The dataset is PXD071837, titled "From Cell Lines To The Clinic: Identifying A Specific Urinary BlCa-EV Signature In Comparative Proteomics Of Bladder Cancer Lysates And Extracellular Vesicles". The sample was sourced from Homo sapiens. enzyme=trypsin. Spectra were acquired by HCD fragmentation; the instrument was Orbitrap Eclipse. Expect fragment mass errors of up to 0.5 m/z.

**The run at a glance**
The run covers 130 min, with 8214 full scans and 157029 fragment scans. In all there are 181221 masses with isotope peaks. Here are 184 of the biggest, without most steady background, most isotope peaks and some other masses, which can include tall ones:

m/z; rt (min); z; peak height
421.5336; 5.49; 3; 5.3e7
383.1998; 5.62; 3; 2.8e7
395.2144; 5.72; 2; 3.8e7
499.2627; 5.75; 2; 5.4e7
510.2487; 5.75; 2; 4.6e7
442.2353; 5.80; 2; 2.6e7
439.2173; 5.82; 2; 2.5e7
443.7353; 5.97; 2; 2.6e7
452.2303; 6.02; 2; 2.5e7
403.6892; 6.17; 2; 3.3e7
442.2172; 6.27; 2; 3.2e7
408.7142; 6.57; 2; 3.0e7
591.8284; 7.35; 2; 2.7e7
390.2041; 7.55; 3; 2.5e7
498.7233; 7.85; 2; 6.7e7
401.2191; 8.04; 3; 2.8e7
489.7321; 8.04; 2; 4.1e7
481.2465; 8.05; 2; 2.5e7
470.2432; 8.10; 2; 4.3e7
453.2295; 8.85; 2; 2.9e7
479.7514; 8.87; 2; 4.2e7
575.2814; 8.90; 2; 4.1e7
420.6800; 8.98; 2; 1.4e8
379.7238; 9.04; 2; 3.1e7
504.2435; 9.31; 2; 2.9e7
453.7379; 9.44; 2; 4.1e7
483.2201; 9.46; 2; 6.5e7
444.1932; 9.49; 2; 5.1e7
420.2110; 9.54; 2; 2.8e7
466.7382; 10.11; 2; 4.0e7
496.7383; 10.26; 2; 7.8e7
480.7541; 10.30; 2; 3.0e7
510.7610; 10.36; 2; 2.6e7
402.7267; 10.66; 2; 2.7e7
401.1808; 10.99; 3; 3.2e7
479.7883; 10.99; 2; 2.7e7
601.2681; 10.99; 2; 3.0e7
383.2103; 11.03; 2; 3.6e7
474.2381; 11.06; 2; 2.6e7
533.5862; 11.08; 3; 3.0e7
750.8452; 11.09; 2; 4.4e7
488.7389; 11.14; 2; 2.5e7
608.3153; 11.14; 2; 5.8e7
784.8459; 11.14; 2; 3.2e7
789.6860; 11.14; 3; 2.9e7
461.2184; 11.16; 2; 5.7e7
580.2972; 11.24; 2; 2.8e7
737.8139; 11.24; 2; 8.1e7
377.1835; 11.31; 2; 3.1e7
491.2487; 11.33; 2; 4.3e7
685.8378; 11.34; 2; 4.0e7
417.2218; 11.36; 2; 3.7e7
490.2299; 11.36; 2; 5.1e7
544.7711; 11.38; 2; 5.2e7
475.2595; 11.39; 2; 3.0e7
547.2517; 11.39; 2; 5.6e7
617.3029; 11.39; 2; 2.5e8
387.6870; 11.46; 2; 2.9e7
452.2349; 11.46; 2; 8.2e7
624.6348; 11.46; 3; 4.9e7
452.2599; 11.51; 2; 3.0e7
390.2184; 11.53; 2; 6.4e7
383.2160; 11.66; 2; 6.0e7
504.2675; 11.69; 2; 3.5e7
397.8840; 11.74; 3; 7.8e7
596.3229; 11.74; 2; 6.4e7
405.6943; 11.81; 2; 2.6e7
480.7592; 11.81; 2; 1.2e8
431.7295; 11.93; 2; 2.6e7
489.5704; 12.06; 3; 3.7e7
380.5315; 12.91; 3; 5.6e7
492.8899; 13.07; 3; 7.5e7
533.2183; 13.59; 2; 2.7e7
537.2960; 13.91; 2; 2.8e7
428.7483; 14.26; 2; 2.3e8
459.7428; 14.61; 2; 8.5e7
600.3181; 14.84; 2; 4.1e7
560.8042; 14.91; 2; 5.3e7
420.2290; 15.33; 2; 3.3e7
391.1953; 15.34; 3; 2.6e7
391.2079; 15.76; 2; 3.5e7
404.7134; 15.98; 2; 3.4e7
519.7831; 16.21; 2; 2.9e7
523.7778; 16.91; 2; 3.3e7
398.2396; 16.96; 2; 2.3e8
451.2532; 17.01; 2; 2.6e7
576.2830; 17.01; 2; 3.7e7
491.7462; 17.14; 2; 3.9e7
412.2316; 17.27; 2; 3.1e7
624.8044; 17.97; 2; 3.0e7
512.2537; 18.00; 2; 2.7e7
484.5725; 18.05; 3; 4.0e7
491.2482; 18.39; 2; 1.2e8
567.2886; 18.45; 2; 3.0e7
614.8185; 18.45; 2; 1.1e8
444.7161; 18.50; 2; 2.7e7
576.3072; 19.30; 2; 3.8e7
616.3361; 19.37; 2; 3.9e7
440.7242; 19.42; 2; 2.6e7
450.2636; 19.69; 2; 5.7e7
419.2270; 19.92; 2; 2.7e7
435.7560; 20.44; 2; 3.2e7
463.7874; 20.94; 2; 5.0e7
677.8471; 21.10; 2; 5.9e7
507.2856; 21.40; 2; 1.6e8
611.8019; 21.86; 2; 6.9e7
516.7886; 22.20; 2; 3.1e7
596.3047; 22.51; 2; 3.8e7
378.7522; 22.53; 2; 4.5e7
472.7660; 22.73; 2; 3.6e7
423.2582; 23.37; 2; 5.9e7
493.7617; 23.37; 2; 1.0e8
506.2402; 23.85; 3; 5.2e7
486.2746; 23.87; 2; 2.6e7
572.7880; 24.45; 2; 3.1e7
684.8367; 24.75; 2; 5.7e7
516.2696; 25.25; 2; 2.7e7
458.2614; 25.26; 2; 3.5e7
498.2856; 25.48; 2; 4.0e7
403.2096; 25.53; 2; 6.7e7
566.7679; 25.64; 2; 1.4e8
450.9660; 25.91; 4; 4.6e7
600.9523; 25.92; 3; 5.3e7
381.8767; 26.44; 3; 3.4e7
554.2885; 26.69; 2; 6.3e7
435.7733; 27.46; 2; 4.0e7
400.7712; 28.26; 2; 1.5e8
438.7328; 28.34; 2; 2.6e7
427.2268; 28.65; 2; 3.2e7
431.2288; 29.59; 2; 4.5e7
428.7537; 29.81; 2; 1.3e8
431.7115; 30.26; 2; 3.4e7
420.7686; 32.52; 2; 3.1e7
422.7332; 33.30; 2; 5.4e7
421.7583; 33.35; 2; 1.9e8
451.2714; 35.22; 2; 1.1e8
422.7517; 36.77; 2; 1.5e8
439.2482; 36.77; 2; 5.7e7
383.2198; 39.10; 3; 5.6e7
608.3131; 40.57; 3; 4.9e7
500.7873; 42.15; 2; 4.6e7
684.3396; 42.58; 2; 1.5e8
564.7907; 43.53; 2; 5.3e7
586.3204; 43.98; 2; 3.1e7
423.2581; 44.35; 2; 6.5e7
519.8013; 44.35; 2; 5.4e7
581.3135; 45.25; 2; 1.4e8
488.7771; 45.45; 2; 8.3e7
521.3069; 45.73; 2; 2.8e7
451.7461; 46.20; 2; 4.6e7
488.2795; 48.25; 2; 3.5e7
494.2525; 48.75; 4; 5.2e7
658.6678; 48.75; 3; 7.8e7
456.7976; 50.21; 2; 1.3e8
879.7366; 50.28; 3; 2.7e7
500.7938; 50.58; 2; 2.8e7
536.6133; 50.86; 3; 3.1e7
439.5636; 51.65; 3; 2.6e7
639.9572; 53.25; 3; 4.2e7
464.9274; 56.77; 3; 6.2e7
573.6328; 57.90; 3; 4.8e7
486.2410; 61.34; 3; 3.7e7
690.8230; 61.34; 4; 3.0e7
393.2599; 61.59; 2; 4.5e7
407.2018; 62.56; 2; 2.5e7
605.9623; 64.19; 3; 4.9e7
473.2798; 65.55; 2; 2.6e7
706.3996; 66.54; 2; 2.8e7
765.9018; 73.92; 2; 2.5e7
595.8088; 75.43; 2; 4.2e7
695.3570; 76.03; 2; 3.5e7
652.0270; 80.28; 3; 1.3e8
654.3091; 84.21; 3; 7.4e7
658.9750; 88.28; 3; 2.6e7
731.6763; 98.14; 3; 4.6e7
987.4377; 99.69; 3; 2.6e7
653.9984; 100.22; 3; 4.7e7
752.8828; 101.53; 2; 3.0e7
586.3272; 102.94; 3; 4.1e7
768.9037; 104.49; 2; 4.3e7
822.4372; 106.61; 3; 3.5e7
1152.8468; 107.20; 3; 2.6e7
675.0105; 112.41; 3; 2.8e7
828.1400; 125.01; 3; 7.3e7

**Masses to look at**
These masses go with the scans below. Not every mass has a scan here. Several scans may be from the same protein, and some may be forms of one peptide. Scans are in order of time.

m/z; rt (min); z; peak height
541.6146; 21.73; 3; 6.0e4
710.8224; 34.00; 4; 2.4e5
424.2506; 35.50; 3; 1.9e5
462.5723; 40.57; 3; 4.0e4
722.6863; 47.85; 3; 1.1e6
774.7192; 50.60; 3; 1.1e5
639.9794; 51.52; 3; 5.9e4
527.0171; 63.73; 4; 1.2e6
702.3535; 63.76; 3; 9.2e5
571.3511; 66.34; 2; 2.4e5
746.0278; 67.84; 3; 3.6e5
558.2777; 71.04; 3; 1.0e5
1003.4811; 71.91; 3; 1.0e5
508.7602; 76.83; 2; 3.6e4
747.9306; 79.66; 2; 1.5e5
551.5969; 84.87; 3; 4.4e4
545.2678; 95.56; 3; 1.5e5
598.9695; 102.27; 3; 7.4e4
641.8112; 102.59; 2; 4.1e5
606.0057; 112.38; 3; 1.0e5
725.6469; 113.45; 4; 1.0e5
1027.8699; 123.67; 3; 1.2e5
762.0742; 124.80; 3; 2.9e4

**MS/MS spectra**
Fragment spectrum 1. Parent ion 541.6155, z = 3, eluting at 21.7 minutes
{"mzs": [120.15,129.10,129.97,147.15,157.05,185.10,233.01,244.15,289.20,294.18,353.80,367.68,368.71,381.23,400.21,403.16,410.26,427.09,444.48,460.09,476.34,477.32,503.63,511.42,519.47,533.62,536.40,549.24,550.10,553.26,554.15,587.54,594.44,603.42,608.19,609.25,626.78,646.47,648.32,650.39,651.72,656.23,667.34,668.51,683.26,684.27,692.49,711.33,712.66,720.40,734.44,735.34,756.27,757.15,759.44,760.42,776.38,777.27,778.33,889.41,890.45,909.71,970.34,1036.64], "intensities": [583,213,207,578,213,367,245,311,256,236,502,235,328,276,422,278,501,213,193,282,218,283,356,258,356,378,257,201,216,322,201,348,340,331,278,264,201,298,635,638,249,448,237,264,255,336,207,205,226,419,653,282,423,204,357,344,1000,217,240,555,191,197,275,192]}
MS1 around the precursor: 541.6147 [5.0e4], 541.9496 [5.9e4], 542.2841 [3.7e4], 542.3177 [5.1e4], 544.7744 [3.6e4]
Likeliest peptide: IAHQHFIQETEAAK
Conf.: confident, 99%
Ions assigned: 120.15 -> immonium F, 129.10 -> y1-H2O, 147.15 -> y1, 185.10 -> b2, 289.20 -> y3, 294.18 -> a3 or b5++, 367.68 -> b6++, 553.26 -> b9++, 587.54 -> y10++, 594.44 -> b10-H2O++, 603.42 -> b10++, 648.32 -> y6, 651.72 -> y11++, 734.44 -> b6, 735.34 -> b6 isotope, 776.38 -> y7, 777.27 -> y7 isotope, 889.41 -> y8, 890.45 -> y8 isotope, 1036.64 -> y9

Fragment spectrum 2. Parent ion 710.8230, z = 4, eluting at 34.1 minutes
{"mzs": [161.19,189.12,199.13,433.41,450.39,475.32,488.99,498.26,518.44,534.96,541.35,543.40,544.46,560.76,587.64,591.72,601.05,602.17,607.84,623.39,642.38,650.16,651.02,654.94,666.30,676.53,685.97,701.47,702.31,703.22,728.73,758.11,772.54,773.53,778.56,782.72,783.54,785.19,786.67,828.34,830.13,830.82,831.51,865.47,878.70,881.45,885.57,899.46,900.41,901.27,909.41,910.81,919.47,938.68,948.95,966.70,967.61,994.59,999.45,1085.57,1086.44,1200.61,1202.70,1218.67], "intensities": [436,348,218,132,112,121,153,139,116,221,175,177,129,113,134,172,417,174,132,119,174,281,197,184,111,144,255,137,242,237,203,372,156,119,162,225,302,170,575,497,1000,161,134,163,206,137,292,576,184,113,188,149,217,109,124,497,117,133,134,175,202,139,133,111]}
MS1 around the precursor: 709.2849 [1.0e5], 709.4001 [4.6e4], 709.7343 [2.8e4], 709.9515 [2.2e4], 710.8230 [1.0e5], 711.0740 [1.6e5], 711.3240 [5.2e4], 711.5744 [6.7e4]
Likeliest peptide: TSPADHGGSVGSESGGSAVDSVAGEHSVSGR
Conf.: fairly confident, 90%
Ions assigned: 161.19 -> a2, 189.12 -> b2, 450.39 -> y9++, 543.40 -> y11++, 601.05 -> y12++, 642.38 -> y6, 654.94 -> b15-H2O++, 666.30 -> b7, 685.97 -> y14++, 758.11 -> y16++, 786.67 -> y17++, 828.34 -> y8, 830.13 -> y18++, 881.45 -> y9-H2O or a10, 885.57 -> y19-H2O++, 899.46 -> y9, 900.41 -> y9 isotope, 909.41 -> b10, 966.70 -> y21++, 1085.57 -> y11, 1200.61 -> y12

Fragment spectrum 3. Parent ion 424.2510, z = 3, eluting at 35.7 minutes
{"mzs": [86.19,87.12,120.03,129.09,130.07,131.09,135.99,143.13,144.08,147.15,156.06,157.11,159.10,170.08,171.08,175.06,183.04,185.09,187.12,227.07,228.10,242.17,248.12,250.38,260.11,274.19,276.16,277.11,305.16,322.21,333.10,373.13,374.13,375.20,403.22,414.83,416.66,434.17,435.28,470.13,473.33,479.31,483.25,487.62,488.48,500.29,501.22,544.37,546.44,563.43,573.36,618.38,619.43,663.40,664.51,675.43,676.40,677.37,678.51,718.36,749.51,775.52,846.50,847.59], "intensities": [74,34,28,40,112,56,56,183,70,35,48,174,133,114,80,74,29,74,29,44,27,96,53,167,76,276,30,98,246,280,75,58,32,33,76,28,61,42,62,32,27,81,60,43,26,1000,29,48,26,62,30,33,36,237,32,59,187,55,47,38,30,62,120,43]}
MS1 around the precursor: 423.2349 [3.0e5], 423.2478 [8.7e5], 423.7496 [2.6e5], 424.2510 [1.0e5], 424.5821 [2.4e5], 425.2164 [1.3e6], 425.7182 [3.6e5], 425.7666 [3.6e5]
Likeliest peptide: LSIEGNIGNILK
Conf.: confident, 99%
Ions assigned: 130.07 -> y1-NH3, 147.15 -> y1, 242.17 -> y2-H2O, 260.11 -> y2, 373.13 -> y3, 414.83 -> y8++, 479.31 -> y9++, 500.29 -> b5, 501.22 -> b5 isotope, 544.37 -> y5

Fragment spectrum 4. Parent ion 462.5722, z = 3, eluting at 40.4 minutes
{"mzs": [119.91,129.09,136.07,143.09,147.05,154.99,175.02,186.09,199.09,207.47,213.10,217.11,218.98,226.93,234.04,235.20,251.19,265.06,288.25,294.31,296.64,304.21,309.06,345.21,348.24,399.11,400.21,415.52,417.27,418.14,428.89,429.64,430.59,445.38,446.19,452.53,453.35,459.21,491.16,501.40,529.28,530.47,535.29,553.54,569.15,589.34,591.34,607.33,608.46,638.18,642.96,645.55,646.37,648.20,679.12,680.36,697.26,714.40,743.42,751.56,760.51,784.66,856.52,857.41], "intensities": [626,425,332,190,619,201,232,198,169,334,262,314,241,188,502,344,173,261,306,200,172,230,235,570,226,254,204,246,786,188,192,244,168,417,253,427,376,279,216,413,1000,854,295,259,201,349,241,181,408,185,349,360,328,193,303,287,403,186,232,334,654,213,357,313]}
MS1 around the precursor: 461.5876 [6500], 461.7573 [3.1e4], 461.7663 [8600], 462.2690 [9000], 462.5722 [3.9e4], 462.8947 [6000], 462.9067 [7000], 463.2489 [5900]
Likeliest peptide: TRSPSPDDILER
Conf.: confident, 99%
Ions assigned: 304.21 -> y2, 345.21 -> b3, 417.27 -> y3, 418.14 -> y3 isotope, 428.89 -> b8++, 429.64 -> y7++, 529.28 -> b5, 642.96 -> y11++, 645.55 -> y5, 760.51 -> y6, 856.52 -> b8

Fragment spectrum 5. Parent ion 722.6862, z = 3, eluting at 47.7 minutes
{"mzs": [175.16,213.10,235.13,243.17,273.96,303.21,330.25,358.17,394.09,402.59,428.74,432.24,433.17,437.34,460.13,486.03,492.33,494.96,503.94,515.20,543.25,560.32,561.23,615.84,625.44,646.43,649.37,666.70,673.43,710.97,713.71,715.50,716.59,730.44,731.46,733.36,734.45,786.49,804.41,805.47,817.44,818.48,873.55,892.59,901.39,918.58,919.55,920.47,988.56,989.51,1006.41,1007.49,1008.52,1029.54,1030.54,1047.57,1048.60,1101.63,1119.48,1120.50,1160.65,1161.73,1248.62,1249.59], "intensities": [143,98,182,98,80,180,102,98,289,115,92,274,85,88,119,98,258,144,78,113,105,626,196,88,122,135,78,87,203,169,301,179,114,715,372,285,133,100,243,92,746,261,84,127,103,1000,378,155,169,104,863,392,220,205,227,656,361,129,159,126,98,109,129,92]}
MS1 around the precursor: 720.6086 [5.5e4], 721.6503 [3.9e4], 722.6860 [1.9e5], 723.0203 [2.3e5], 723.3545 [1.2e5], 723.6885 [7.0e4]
Likeliest peptide: EAEVEDMASRIQEFEAALK
Conf.: tentative, 55%
Ions assigned: 243.17 -> y2-NH3, 330.25 -> b3, 646.43 -> y11++, 673.43 -> b6, 804.41 -> b7, 805.47 -> b7 isotope, 918.58 -> b16++

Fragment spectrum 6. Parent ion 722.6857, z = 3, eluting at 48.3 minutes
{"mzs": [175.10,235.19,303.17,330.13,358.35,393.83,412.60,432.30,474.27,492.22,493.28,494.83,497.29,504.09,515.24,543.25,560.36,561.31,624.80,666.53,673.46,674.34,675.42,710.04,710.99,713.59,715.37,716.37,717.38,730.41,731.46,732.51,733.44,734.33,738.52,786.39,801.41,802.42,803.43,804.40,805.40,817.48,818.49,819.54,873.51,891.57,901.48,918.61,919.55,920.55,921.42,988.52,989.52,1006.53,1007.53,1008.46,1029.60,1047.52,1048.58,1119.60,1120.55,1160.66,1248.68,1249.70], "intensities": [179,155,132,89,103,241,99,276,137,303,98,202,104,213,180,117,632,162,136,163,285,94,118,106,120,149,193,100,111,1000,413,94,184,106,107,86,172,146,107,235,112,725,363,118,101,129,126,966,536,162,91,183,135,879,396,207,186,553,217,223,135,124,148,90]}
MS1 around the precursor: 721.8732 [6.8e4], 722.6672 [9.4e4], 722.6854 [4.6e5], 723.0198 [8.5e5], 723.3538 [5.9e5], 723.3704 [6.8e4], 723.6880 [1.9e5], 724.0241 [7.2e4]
Likeliest peptide: EAEVEDMASRIQEFEAALK
Conf.: tentative, 50%
Ions assigned: 330.13 -> b3, 786.39 -> b7-H2O, 804.40 -> b7, 805.40 -> b7 isotope, 918.61 -> b16++

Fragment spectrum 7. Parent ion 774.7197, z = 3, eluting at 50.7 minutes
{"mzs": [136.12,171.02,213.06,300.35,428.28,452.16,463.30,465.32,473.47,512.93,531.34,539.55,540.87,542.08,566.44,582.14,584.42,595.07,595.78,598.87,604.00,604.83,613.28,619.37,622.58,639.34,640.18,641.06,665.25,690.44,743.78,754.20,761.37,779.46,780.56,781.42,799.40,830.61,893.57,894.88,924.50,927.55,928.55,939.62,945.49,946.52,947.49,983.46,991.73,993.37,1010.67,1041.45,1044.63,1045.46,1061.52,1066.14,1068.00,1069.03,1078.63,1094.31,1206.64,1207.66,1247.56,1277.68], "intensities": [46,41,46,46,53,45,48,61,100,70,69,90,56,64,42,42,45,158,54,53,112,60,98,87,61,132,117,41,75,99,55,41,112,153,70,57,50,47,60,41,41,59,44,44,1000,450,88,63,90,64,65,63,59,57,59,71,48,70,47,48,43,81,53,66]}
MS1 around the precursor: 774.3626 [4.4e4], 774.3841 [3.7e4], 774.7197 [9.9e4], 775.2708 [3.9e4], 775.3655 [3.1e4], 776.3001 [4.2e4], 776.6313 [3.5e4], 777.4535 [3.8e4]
Likeliest peptide: LTIHAENPDSQAVPSAAGAASGEK selected as M+1
Conf.: fairly confident, 90%
Ions assigned: 300.35 -> a3, 465.32 -> b4, 473.47 -> y11++, 595.07 -> b11-H2O++, 604.00 -> b11++, 613.28 -> y14-H2O++, 619.37 -> y7, 622.58 -> y14++, 639.34 -> b12++, 690.44 -> y8, 761.37 -> y9, 779.46 -> b7, 780.56 -> b7 isotope, 893.57 -> y19++, 927.55 -> y11-H2O, 945.49 -> y11, 946.52 -> y11 isotope, 991.73 -> b9, 1044.63 -> y12, 1061.52 -> b10-NH3, 1078.63 -> b10, 1206.64 -> b11, 1277.68 -> b12

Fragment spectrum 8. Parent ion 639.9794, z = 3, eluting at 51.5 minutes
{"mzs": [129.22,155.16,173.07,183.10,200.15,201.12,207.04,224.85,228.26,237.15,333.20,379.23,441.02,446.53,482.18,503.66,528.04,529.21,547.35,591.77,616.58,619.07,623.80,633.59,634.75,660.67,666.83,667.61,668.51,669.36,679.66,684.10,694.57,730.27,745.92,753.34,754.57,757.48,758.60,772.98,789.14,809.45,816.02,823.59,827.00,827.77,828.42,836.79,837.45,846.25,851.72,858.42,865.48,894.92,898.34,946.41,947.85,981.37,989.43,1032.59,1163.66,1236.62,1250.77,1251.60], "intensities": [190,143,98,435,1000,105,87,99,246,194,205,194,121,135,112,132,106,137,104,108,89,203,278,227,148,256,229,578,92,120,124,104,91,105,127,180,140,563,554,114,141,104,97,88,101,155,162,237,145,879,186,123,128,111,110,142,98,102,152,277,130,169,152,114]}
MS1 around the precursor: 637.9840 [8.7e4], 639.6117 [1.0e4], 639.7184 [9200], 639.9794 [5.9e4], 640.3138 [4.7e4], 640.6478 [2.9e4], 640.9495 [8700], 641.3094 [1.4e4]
Likeliest peptide: NISSEHSMSSTPLTIGEK
Conf.: confident, 99%
Ions assigned: 129.22 -> y1-H2O, 200.15 -> a2, 228.26 -> b2, 333.20 -> y3, 547.35 -> y5, 694.57 -> y13++, 757.48 -> y7, 846.25 -> y16++, 858.42 -> a8 or y8, 1032.59 -> y10, 1163.66 -> y11, 1250.77 -> y12, 1251.60 -> y12 isotope

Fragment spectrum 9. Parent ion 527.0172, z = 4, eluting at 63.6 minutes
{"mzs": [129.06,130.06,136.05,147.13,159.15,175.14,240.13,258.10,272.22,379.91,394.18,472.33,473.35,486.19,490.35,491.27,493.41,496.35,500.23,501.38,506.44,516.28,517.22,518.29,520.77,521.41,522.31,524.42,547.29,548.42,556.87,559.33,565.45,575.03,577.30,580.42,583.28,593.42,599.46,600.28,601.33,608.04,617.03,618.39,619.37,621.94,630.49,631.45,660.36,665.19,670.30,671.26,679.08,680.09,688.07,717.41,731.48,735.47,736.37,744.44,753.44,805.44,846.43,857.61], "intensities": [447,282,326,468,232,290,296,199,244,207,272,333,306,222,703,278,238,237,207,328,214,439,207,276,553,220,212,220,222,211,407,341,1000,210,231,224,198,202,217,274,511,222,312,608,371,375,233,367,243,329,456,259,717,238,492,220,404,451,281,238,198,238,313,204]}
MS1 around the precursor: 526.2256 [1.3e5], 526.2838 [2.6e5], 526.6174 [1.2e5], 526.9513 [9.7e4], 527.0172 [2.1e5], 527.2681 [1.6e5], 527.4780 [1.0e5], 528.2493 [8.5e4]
Likeliest peptide: EQMELHHQNLNLQETLK
Conf.: confident, 99%
Ions assigned: 147.13 -> y1, 240.13 -> b2-H2O, 258.10 -> b2, 490.35 -> y4, 491.27 -> y4 isotope, 500.23 -> b4-H2O, 518.29 -> b4, 601.33 -> y10++ or y5-NH3, 617.03 -> y15+++, 618.39 -> y5, 688.07 -> b11++, 731.48 -> y6, 744.44 -> b12++

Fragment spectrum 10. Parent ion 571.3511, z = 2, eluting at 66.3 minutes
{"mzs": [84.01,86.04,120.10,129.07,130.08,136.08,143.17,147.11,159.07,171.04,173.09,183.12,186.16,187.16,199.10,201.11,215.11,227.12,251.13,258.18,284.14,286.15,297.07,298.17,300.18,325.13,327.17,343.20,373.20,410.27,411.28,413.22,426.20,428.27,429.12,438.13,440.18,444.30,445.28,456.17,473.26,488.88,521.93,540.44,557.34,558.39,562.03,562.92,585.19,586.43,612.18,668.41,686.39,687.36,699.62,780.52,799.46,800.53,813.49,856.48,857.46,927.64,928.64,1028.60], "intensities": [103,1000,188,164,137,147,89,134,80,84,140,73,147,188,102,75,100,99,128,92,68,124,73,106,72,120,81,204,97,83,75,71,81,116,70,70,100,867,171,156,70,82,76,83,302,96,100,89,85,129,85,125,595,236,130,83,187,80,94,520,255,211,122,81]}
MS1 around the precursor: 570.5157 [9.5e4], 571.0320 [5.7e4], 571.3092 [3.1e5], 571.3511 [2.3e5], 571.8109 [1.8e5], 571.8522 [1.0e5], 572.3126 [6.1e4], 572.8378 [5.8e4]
Likeliest peptide: LTLTRLASAPV
Conf.: fairly confident, 85%
Ions assigned: 187.16 -> a2, 215.11 -> y2 or b2, 286.15 -> y3, 300.18 -> a3, 373.20 -> y4, 444.30 -> y5, 445.28 -> y5 isotope, 557.34 -> y6, 558.39 -> y6 isotope, 856.48 -> b8, 857.46 -> b8 isotope, 927.64 -> y9 or b9, 1028.60 -> y10

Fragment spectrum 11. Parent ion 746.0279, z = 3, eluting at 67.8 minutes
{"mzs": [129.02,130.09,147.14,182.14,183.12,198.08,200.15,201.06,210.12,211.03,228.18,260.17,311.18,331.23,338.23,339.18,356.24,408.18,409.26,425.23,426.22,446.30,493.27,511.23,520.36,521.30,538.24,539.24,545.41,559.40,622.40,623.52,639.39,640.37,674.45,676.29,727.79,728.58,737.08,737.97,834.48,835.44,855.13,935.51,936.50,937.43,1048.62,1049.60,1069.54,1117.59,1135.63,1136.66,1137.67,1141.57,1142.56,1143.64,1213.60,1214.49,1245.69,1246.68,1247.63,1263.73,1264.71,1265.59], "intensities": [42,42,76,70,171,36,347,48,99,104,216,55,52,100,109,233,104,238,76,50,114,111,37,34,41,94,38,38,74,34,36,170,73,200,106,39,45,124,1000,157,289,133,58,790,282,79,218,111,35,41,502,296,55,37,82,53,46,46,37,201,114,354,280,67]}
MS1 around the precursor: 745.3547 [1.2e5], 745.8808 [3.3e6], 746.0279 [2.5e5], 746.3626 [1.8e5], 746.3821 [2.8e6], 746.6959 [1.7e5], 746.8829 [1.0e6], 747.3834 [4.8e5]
Likeliest peptide: SDLDLGYEPEGSASPTPPYLK
Conf.: fairly confident, 90%
Ions assigned: 129.02 -> y1-H2O, 130.09 -> y1-NH3, 147.14 -> y1, 260.17 -> y2, 408.18 -> y7++, 520.36 -> y4, 559.40 -> y11++, 623.52 -> b12-H2O++ or y12++, 737.08 -> y14++, 1117.59 -> y11, 1246.68 -> y12, 1247.63 -> y12 isotope, 1263.73 -> b12, 1264.71 -> b12 isotope

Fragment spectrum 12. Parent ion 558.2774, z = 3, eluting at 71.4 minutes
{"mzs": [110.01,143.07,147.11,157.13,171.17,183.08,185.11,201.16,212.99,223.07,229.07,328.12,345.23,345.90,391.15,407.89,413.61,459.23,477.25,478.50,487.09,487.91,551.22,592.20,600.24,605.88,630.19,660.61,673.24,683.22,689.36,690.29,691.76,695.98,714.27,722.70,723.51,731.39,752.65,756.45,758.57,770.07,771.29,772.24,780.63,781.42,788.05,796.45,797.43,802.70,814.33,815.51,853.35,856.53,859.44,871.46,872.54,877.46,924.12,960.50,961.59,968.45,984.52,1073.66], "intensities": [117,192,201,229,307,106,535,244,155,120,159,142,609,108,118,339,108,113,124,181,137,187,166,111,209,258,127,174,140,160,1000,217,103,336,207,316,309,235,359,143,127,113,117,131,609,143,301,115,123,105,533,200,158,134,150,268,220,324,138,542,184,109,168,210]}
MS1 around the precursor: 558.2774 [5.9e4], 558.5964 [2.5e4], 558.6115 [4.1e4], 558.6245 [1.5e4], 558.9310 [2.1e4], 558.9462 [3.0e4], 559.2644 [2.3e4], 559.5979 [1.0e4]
Likeliest peptide: IDSFHITGLPDNSEK
Conf.: confident, 99%
Ions assigned: 110.01 -> immonium H, 147.11 -> y1, 201.16 -> a2, 229.07 -> b2, 345.23 -> y6++ or y3-H2O, 407.89 -> b7++, 459.23 -> y4-H2O, 477.25 -> y4, 592.20 -> y5, 600.24 -> b5, 605.88 -> y11++, 689.36 -> y6, 690.29 -> y6 isotope, 722.70 -> y13++, 780.63 -> y14++, 796.45 -> b7-H2O, 814.33 -> b7, 815.51 -> b7 isotope, 859.44 -> y8, 871.46 -> b8, 960.50 -> y9, 961.59 -> y9 isotope, 984.52 -> b9, 1073.66 -> y10

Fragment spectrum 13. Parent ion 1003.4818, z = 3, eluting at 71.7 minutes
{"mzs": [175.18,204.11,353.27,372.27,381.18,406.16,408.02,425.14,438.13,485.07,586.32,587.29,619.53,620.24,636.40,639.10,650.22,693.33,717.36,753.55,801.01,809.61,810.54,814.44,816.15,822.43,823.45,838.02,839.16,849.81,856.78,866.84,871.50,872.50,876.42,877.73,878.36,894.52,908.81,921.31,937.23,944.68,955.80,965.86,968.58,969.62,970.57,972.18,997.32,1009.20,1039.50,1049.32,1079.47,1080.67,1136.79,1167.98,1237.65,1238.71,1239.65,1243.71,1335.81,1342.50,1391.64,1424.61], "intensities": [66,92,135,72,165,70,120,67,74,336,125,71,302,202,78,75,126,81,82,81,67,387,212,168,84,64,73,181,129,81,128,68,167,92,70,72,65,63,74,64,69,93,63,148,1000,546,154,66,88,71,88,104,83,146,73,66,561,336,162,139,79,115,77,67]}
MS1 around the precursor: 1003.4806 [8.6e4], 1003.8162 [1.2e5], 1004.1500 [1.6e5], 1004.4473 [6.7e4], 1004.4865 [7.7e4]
Likeliest peptide: GPQGLQGQQGGAGPTGPPGEPGDPGPMGPIGSR
Conf.: fairly confident, 90%
Ions assigned: 175.18 -> y1, 408.02 -> y8++, 485.07 -> y10++, 586.32 -> y6, 619.53 -> y13++, 717.36 -> y7, 809.61 -> y17++, 814.44 -> y8, 838.02 -> y18++, 871.50 -> y9, 872.50 -> y9 isotope, 876.42 -> b9-H2O, 894.52 -> b9, 937.23 -> y20++, 965.86 -> y21++, 968.58 -> y10, 969.62 -> y10 isotope, 1079.47 -> b12, 1237.65 -> y13, 1238.71 -> y13 isotope, 1391.64 -> b16

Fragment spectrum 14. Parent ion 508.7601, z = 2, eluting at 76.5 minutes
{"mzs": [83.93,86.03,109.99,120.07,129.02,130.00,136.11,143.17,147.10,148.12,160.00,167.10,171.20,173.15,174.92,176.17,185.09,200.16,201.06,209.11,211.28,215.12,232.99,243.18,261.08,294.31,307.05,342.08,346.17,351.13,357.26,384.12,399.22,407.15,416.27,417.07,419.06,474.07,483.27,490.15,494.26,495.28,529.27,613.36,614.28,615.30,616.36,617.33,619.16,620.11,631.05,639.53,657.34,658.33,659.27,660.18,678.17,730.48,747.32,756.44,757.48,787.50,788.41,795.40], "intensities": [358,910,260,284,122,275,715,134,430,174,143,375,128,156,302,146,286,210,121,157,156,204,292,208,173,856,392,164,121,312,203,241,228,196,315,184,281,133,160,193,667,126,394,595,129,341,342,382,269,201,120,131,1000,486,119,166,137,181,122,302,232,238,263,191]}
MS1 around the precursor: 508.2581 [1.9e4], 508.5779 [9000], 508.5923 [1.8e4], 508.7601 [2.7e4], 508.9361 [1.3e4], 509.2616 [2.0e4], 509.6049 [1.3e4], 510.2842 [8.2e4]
Likeliest peptide: EMVYSLFK
Conf.: confident, 99%
Ions assigned: 86.03 -> immonium L/I, 120.07 -> immonium F, 136.11 -> immonium Y, 147.10 -> y1, 232.99 -> a2, 261.08 -> b2, 294.31 -> y2, 342.08 -> b3-H2O, 407.15 -> y3, 494.26 -> y4, 495.28 -> y4 isotope, 657.34 -> y5, 658.33 -> y5 isotope, 756.44 -> y6

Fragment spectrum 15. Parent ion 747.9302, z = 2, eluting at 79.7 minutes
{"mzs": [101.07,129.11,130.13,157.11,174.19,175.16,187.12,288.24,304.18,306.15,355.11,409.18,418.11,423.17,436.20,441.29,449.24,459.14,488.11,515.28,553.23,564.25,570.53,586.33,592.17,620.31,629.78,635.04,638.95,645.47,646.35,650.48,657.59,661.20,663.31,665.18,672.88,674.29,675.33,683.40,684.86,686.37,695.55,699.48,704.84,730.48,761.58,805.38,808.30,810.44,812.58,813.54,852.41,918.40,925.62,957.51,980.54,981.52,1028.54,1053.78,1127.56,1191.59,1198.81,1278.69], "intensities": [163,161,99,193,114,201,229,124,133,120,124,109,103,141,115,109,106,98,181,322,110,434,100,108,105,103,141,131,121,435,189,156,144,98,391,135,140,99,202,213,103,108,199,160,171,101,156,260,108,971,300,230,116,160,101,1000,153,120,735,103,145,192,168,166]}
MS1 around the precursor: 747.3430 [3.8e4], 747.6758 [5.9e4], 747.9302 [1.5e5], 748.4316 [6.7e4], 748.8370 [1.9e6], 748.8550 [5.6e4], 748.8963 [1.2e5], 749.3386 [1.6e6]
Likeliest peptide: SPQEQIILAPSLAK
Conf.: confident, 99%
Ions assigned: 129.11 -> y1-H2O, 157.11 -> a2, 418.11 -> y4, 515.28 -> y5, 553.23 -> b5-NH3, 570.53 -> b5, 586.33 -> y6, 592.17 -> y11++, 683.40 -> b6, 699.48 -> y7, 812.58 -> y8, 925.62 -> y9, 980.54 -> b9, 981.52 -> b9 isotope, 1053.78 -> y10

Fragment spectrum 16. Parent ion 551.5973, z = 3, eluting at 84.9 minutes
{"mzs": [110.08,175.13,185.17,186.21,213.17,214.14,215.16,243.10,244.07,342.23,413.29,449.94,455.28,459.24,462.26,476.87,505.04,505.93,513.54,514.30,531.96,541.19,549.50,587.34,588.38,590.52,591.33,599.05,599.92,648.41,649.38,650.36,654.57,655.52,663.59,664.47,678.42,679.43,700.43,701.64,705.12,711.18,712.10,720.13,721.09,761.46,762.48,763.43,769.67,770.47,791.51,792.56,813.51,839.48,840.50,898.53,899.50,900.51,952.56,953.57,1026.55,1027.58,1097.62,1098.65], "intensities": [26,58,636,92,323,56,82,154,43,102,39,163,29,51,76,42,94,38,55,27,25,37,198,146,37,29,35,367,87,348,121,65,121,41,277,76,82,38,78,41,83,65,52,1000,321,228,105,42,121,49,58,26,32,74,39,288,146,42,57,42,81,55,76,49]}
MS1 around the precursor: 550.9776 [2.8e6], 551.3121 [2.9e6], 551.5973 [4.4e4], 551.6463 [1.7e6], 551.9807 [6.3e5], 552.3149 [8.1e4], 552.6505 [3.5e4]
Likeliest peptide: NEIQASESPPSGPPDK
Conf.: tentative, 55%
Ions assigned: 243.10 -> b4++, 342.23 -> y3-NH3, 549.50 -> y11++, 599.05 -> b12++, 705.12 -> y14++, 769.67 -> y15++, 1097.62 -> y11, 1098.65 -> y11 isotope

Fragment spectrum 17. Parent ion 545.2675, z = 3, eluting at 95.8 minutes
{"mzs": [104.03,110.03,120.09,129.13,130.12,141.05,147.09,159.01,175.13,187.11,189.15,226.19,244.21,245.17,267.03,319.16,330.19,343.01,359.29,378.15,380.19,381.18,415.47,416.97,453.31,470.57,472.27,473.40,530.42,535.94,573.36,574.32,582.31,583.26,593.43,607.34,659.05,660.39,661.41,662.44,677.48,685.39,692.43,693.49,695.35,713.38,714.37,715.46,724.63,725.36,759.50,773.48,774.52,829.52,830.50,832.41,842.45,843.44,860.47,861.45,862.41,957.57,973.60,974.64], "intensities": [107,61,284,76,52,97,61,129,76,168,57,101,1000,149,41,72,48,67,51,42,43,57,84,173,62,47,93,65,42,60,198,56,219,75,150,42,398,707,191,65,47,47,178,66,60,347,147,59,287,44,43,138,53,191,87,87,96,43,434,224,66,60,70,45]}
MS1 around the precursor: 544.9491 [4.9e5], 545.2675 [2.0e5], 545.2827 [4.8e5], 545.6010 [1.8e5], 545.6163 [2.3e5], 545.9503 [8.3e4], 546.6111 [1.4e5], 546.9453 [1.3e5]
Likeliest peptide: GEMMDLQHGSLFLR
Conf.: fairly confident, 90%
Ions assigned: 104.03 -> immonium M, 110.03 -> immonium H, 120.09 -> immonium F, 159.01 -> a2, 175.13 -> y1, 187.11 -> b2, 415.47 -> y7++, 530.42 -> y4-H2O, 535.94 -> y9++, 593.43 -> y10++, 659.05 -> y11++, 677.48 -> b6, 692.43 -> y6, 693.49 -> y6 isotope, 724.63 -> y12++, 829.52 -> y7, 830.50 -> y7 isotope, 957.57 -> y8

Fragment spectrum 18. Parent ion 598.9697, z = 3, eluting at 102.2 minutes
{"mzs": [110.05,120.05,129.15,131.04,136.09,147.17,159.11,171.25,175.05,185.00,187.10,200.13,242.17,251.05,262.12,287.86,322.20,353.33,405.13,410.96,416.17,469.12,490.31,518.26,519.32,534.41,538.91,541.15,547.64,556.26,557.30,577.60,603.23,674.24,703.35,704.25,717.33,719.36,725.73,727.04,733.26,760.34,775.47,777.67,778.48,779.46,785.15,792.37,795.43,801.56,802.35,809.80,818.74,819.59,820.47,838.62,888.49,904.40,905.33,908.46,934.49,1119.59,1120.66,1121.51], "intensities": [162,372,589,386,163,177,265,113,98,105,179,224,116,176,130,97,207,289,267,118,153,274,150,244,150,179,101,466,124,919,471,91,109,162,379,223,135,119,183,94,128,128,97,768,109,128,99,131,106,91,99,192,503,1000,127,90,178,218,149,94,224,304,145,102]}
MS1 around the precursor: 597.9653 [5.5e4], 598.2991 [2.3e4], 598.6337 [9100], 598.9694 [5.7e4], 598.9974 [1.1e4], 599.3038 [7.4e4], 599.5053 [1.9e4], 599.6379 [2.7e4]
Likeliest peptide: ASPGLHLGSASNFSFFR
Conf.: confident, 99%
Ions assigned: 110.05 -> immonium H, 120.05 -> immonium F, 131.04 -> a2, 159.11 -> b2, 175.05 -> y1, 322.20 -> y2, 410.96 -> b9++, 469.12 -> y3, 556.26 -> y4, 703.35 -> y5, 704.25 -> y5 isotope, 818.74 -> y15++, 904.40 -> y7, 905.33 -> y7 isotope, 1119.59 -> y10, 1120.66 -> y10 isotope

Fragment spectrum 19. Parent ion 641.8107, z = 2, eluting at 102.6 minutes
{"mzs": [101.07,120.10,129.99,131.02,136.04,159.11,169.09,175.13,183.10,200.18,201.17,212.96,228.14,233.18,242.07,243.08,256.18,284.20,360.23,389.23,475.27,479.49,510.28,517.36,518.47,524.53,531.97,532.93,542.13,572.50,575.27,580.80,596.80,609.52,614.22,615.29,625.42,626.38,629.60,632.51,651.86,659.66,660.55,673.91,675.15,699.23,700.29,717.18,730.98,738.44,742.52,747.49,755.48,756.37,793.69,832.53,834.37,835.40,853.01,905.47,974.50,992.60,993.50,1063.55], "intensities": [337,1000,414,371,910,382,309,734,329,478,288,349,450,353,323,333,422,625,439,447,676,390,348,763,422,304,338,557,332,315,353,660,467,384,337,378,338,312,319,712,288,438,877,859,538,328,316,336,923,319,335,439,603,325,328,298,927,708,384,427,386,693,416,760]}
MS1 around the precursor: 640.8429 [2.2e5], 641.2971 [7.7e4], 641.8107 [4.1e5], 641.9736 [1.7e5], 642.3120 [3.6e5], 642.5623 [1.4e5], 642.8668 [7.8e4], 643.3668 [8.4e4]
Likeliest peptide: M[Oxidation]AEMGSKGVTAGK
Conf.: doubtful, 35%
Runners-up: MAEM[Oxidation]GSKGVTAGK, doubtful, 30%
The doubt is over which residue is modified.
Ions assigned (best match): 120.10 -> a1, 475.27 -> y5, 532.93 -> y11++, 660.55 -> y7, 747.49 -> y8

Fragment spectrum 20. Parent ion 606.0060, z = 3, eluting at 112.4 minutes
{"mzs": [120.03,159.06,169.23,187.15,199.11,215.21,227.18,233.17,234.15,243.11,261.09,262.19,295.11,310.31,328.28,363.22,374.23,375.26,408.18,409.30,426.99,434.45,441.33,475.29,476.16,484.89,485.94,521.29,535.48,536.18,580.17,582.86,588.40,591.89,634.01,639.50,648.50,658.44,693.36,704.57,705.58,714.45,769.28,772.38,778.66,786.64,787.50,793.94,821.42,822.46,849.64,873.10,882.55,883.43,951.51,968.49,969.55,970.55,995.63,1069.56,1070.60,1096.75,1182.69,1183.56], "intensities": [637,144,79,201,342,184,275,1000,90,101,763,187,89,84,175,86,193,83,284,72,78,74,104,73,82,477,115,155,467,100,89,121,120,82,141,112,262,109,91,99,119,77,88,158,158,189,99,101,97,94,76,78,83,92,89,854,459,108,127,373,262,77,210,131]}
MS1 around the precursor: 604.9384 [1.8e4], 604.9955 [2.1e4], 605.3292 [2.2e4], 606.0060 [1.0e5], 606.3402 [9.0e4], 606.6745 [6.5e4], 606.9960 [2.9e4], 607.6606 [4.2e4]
Likeliest peptide: LFFILLTPVNHSTADK
Conf.: confident, 99%
Ions assigned: 120.03 -> immonium F, 233.17 -> a2, 243.11 -> b2-H2O, 261.09 -> b2, 262.19 -> y2, 408.18 -> b3, 409.30 -> b3 isotope, 484.89 -> y9++, 521.29 -> y5 or b4, 535.48 -> y10++, 580.17 -> b10++, 582.86 -> y11-H2O++, 591.89 -> y11++, 639.50 -> b11-H2O++ or y12-H2O++, 648.50 -> y12++ or b11++, 658.44 -> y6, 772.38 -> y7, 778.66 -> y14++, 951.51 -> y9-NH3, 968.49 -> y9, 969.55 -> y9 isotope, 1069.56 -> y10, 1070.60 -> y10 isotope, 1182.69 -> y11, 1183.56 -> y11 isotope

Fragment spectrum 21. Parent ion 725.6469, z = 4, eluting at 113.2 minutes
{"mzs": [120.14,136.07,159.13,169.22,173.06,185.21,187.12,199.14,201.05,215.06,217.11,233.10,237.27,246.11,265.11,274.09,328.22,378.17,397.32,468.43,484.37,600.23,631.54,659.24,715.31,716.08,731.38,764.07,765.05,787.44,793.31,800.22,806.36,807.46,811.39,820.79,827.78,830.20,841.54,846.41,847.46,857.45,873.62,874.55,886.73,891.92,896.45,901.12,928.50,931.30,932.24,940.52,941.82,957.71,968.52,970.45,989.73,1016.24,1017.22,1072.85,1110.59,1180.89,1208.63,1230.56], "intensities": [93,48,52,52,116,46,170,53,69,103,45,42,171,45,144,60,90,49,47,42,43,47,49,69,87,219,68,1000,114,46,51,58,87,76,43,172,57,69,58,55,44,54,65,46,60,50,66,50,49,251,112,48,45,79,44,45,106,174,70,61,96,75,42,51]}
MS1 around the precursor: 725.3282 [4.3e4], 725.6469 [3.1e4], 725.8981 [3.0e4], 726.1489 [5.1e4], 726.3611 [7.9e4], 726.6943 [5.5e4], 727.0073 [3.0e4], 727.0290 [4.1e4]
Likeliest peptide: TLLLVSELGLDSEVLPVRGDHPAAQNR
Conf.: confident, 99%
Ions assigned: 187.12 -> a2, 215.06 -> b2, 328.22 -> b3, 397.32 -> y7++, 716.08 -> y13++, 793.31 -> y7, 820.79 -> y23+++ or y15-H2O++, 830.20 -> y15++, 873.62 -> y16++, 931.30 -> y17++, 1016.24 -> y19++, 1072.85 -> y20++, 1180.89 -> y22++

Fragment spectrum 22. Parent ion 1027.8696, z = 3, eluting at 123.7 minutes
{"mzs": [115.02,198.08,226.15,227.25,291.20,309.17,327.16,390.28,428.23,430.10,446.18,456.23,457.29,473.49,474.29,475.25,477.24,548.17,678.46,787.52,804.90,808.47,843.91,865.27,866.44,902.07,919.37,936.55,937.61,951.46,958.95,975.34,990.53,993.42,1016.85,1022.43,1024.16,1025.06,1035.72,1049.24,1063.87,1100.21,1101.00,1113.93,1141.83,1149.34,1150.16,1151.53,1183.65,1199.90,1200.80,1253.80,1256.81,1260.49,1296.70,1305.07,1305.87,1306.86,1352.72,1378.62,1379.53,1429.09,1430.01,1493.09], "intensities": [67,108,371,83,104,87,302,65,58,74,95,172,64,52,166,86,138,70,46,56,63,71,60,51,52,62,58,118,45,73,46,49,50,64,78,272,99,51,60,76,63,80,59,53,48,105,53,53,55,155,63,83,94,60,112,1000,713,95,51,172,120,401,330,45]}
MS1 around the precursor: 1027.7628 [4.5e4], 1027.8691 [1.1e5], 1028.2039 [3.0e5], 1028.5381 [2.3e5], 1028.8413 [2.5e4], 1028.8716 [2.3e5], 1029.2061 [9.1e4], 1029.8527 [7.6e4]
Likeliest peptide: PQTFPLTVTNRPMMDVAFVQFLASVSGK
Conf.: confident, 99%
Ions assigned: 198.08 -> a2, 226.15 -> b2, 291.20 -> y3, 309.17 -> b3-H2O, 327.16 -> b3, 390.28 -> y4, 456.23 -> b4-H2O, 474.29 -> b4, 477.24 -> y5, 808.47 -> y8, 866.44 -> b8-H2O, 936.55 -> y9, 937.61 -> y9 isotope, 1024.16 -> b18++, 1035.72 -> y10, 1049.24 -> y19++, 1149.34 -> y21++, 1199.90 -> y22++, 1253.80 -> y12, 1305.07 -> y24++, 1378.62 -> y25++, 1429.09 -> y26++, 1493.09 -> y27++

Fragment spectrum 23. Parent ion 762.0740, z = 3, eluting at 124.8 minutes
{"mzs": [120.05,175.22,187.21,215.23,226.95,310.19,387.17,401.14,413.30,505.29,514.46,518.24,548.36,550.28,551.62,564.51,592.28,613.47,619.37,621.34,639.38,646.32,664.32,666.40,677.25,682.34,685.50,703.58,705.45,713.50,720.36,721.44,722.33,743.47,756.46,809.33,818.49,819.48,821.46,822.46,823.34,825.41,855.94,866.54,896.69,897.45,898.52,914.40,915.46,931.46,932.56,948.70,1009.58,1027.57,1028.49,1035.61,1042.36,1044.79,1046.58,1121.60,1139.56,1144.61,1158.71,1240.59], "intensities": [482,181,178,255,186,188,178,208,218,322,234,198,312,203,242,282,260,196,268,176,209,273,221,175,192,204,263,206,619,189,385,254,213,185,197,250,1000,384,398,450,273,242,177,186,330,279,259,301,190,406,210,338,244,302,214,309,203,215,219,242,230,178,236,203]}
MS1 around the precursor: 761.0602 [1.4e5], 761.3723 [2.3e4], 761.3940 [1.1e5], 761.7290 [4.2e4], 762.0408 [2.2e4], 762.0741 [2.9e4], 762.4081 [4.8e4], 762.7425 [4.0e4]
Likeliest peptide: LGDQGNLSELVNLILTVADGDK
Conf.: fairly confident, 90%
Ions assigned: 505.29 -> y5, 705.45 -> y7, 756.46 -> p-H2O+++, 818.49 -> y8, 819.48 -> y8 isotope, 914.40 -> b9, 915.46 -> b9 isotope, 931.46 -> y9, 932.56 -> y9 isotope, 1009.58 -> b10-H2O, 1027.57 -> b10, 1028.49 -> b10 isotope, 1044.79 -> y10, 1158.71 -> y11, 1240.59 -> b12

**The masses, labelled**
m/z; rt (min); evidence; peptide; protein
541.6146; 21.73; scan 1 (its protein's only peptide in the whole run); IAHQHFIQETEAAK; CLSTN2 (rests on one peptide)
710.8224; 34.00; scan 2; TSPADHGGSVGSESGGSAVDSVAGEHSVSGR; UBR4
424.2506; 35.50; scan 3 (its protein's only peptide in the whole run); LSIEGNIGNILK; DGUOK (rests on one peptide)
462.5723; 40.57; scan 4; TRSPSPDDILER; PRP4K
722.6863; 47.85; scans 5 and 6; EAEVEDMASRIQEFEAALK (uncertain); PCNT, if the peptide is right
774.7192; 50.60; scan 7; LTIHAENPDSQAVPSAAGAASGEK selected as M+1; MPDZ
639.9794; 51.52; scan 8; NISSEHSMSSTPLTIGEK; BMPR2
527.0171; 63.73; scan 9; EQMELHHQNLNLQETLK; OLR1
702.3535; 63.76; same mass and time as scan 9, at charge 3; EQMELHHQNLNLQETLK; OLR1
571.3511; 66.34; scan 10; LTLTRLASAPV; UBR4
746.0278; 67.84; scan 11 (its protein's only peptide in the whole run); SDLDLGYEPEGSASPTPPYLK; AXIN1 (rests on one peptide)
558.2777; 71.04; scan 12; IDSFHITGLPDNSEK; VPS13A
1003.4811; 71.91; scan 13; GPQGLQGQQGGAGPTGPPGEPGDPGPMGPIGSR; COL5A2
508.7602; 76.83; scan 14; EMVYSLFK; DIPK1A
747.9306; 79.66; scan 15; SPQEQIILAPSLAK; SLC12A8
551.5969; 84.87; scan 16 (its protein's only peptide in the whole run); NEIQASESPPSGPPDK (uncertain); SPEM2, if the peptide is right (rests on one peptide)
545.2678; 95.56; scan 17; GEMMDLQHGSLFLR; LDHA
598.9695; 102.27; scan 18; ASPGLHLGSASNFSFFR; SLC12A8
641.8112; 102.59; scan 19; M[Oxidation]AEMGSKGVTAGK (only a guess); BIN1, if the peptide is right
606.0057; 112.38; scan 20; LFFILLTPVNHSTADK; VPS13A
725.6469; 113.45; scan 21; TLLLVSELGLDSEVLPVRGDHPAAQNR; PPOX
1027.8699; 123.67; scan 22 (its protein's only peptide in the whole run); PQTFPLTVTNRPMMDVAFVQFLASVSGK; NOMO1 (rests on one peptide)
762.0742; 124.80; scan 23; LGDQGNLSELVNLILTVADGDK; DIPK1A

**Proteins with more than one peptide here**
- Scans 2 and 10: 2 peptides of E3 ubiquitin-protein ligase UBR4 (UBR4, Q5T4S7). These scans cover residues 1940-1950 and 2884-2914 of its 5183 residues.
- Scans 12 and 20: 2 peptides of Intermembrane lipid transfer protein VPS13A (VPS13A, Q96RL7). These scans cover residues 537-551 and 1938-1953 of its 3174 residues.
- Scans 14 and 23: 2 peptides of Divergent protein kinase domain 1A (DIPK1A, Q5T7M9). These scans cover residues 151-158 and 161-182 of its 428 residues.
- Scans 15 and 18: 2 peptides of Solute carrier family 12 member 8 (SLC12A8, A0AV02). These scans cover residues 634-650 and 665-678 of its 714 residues.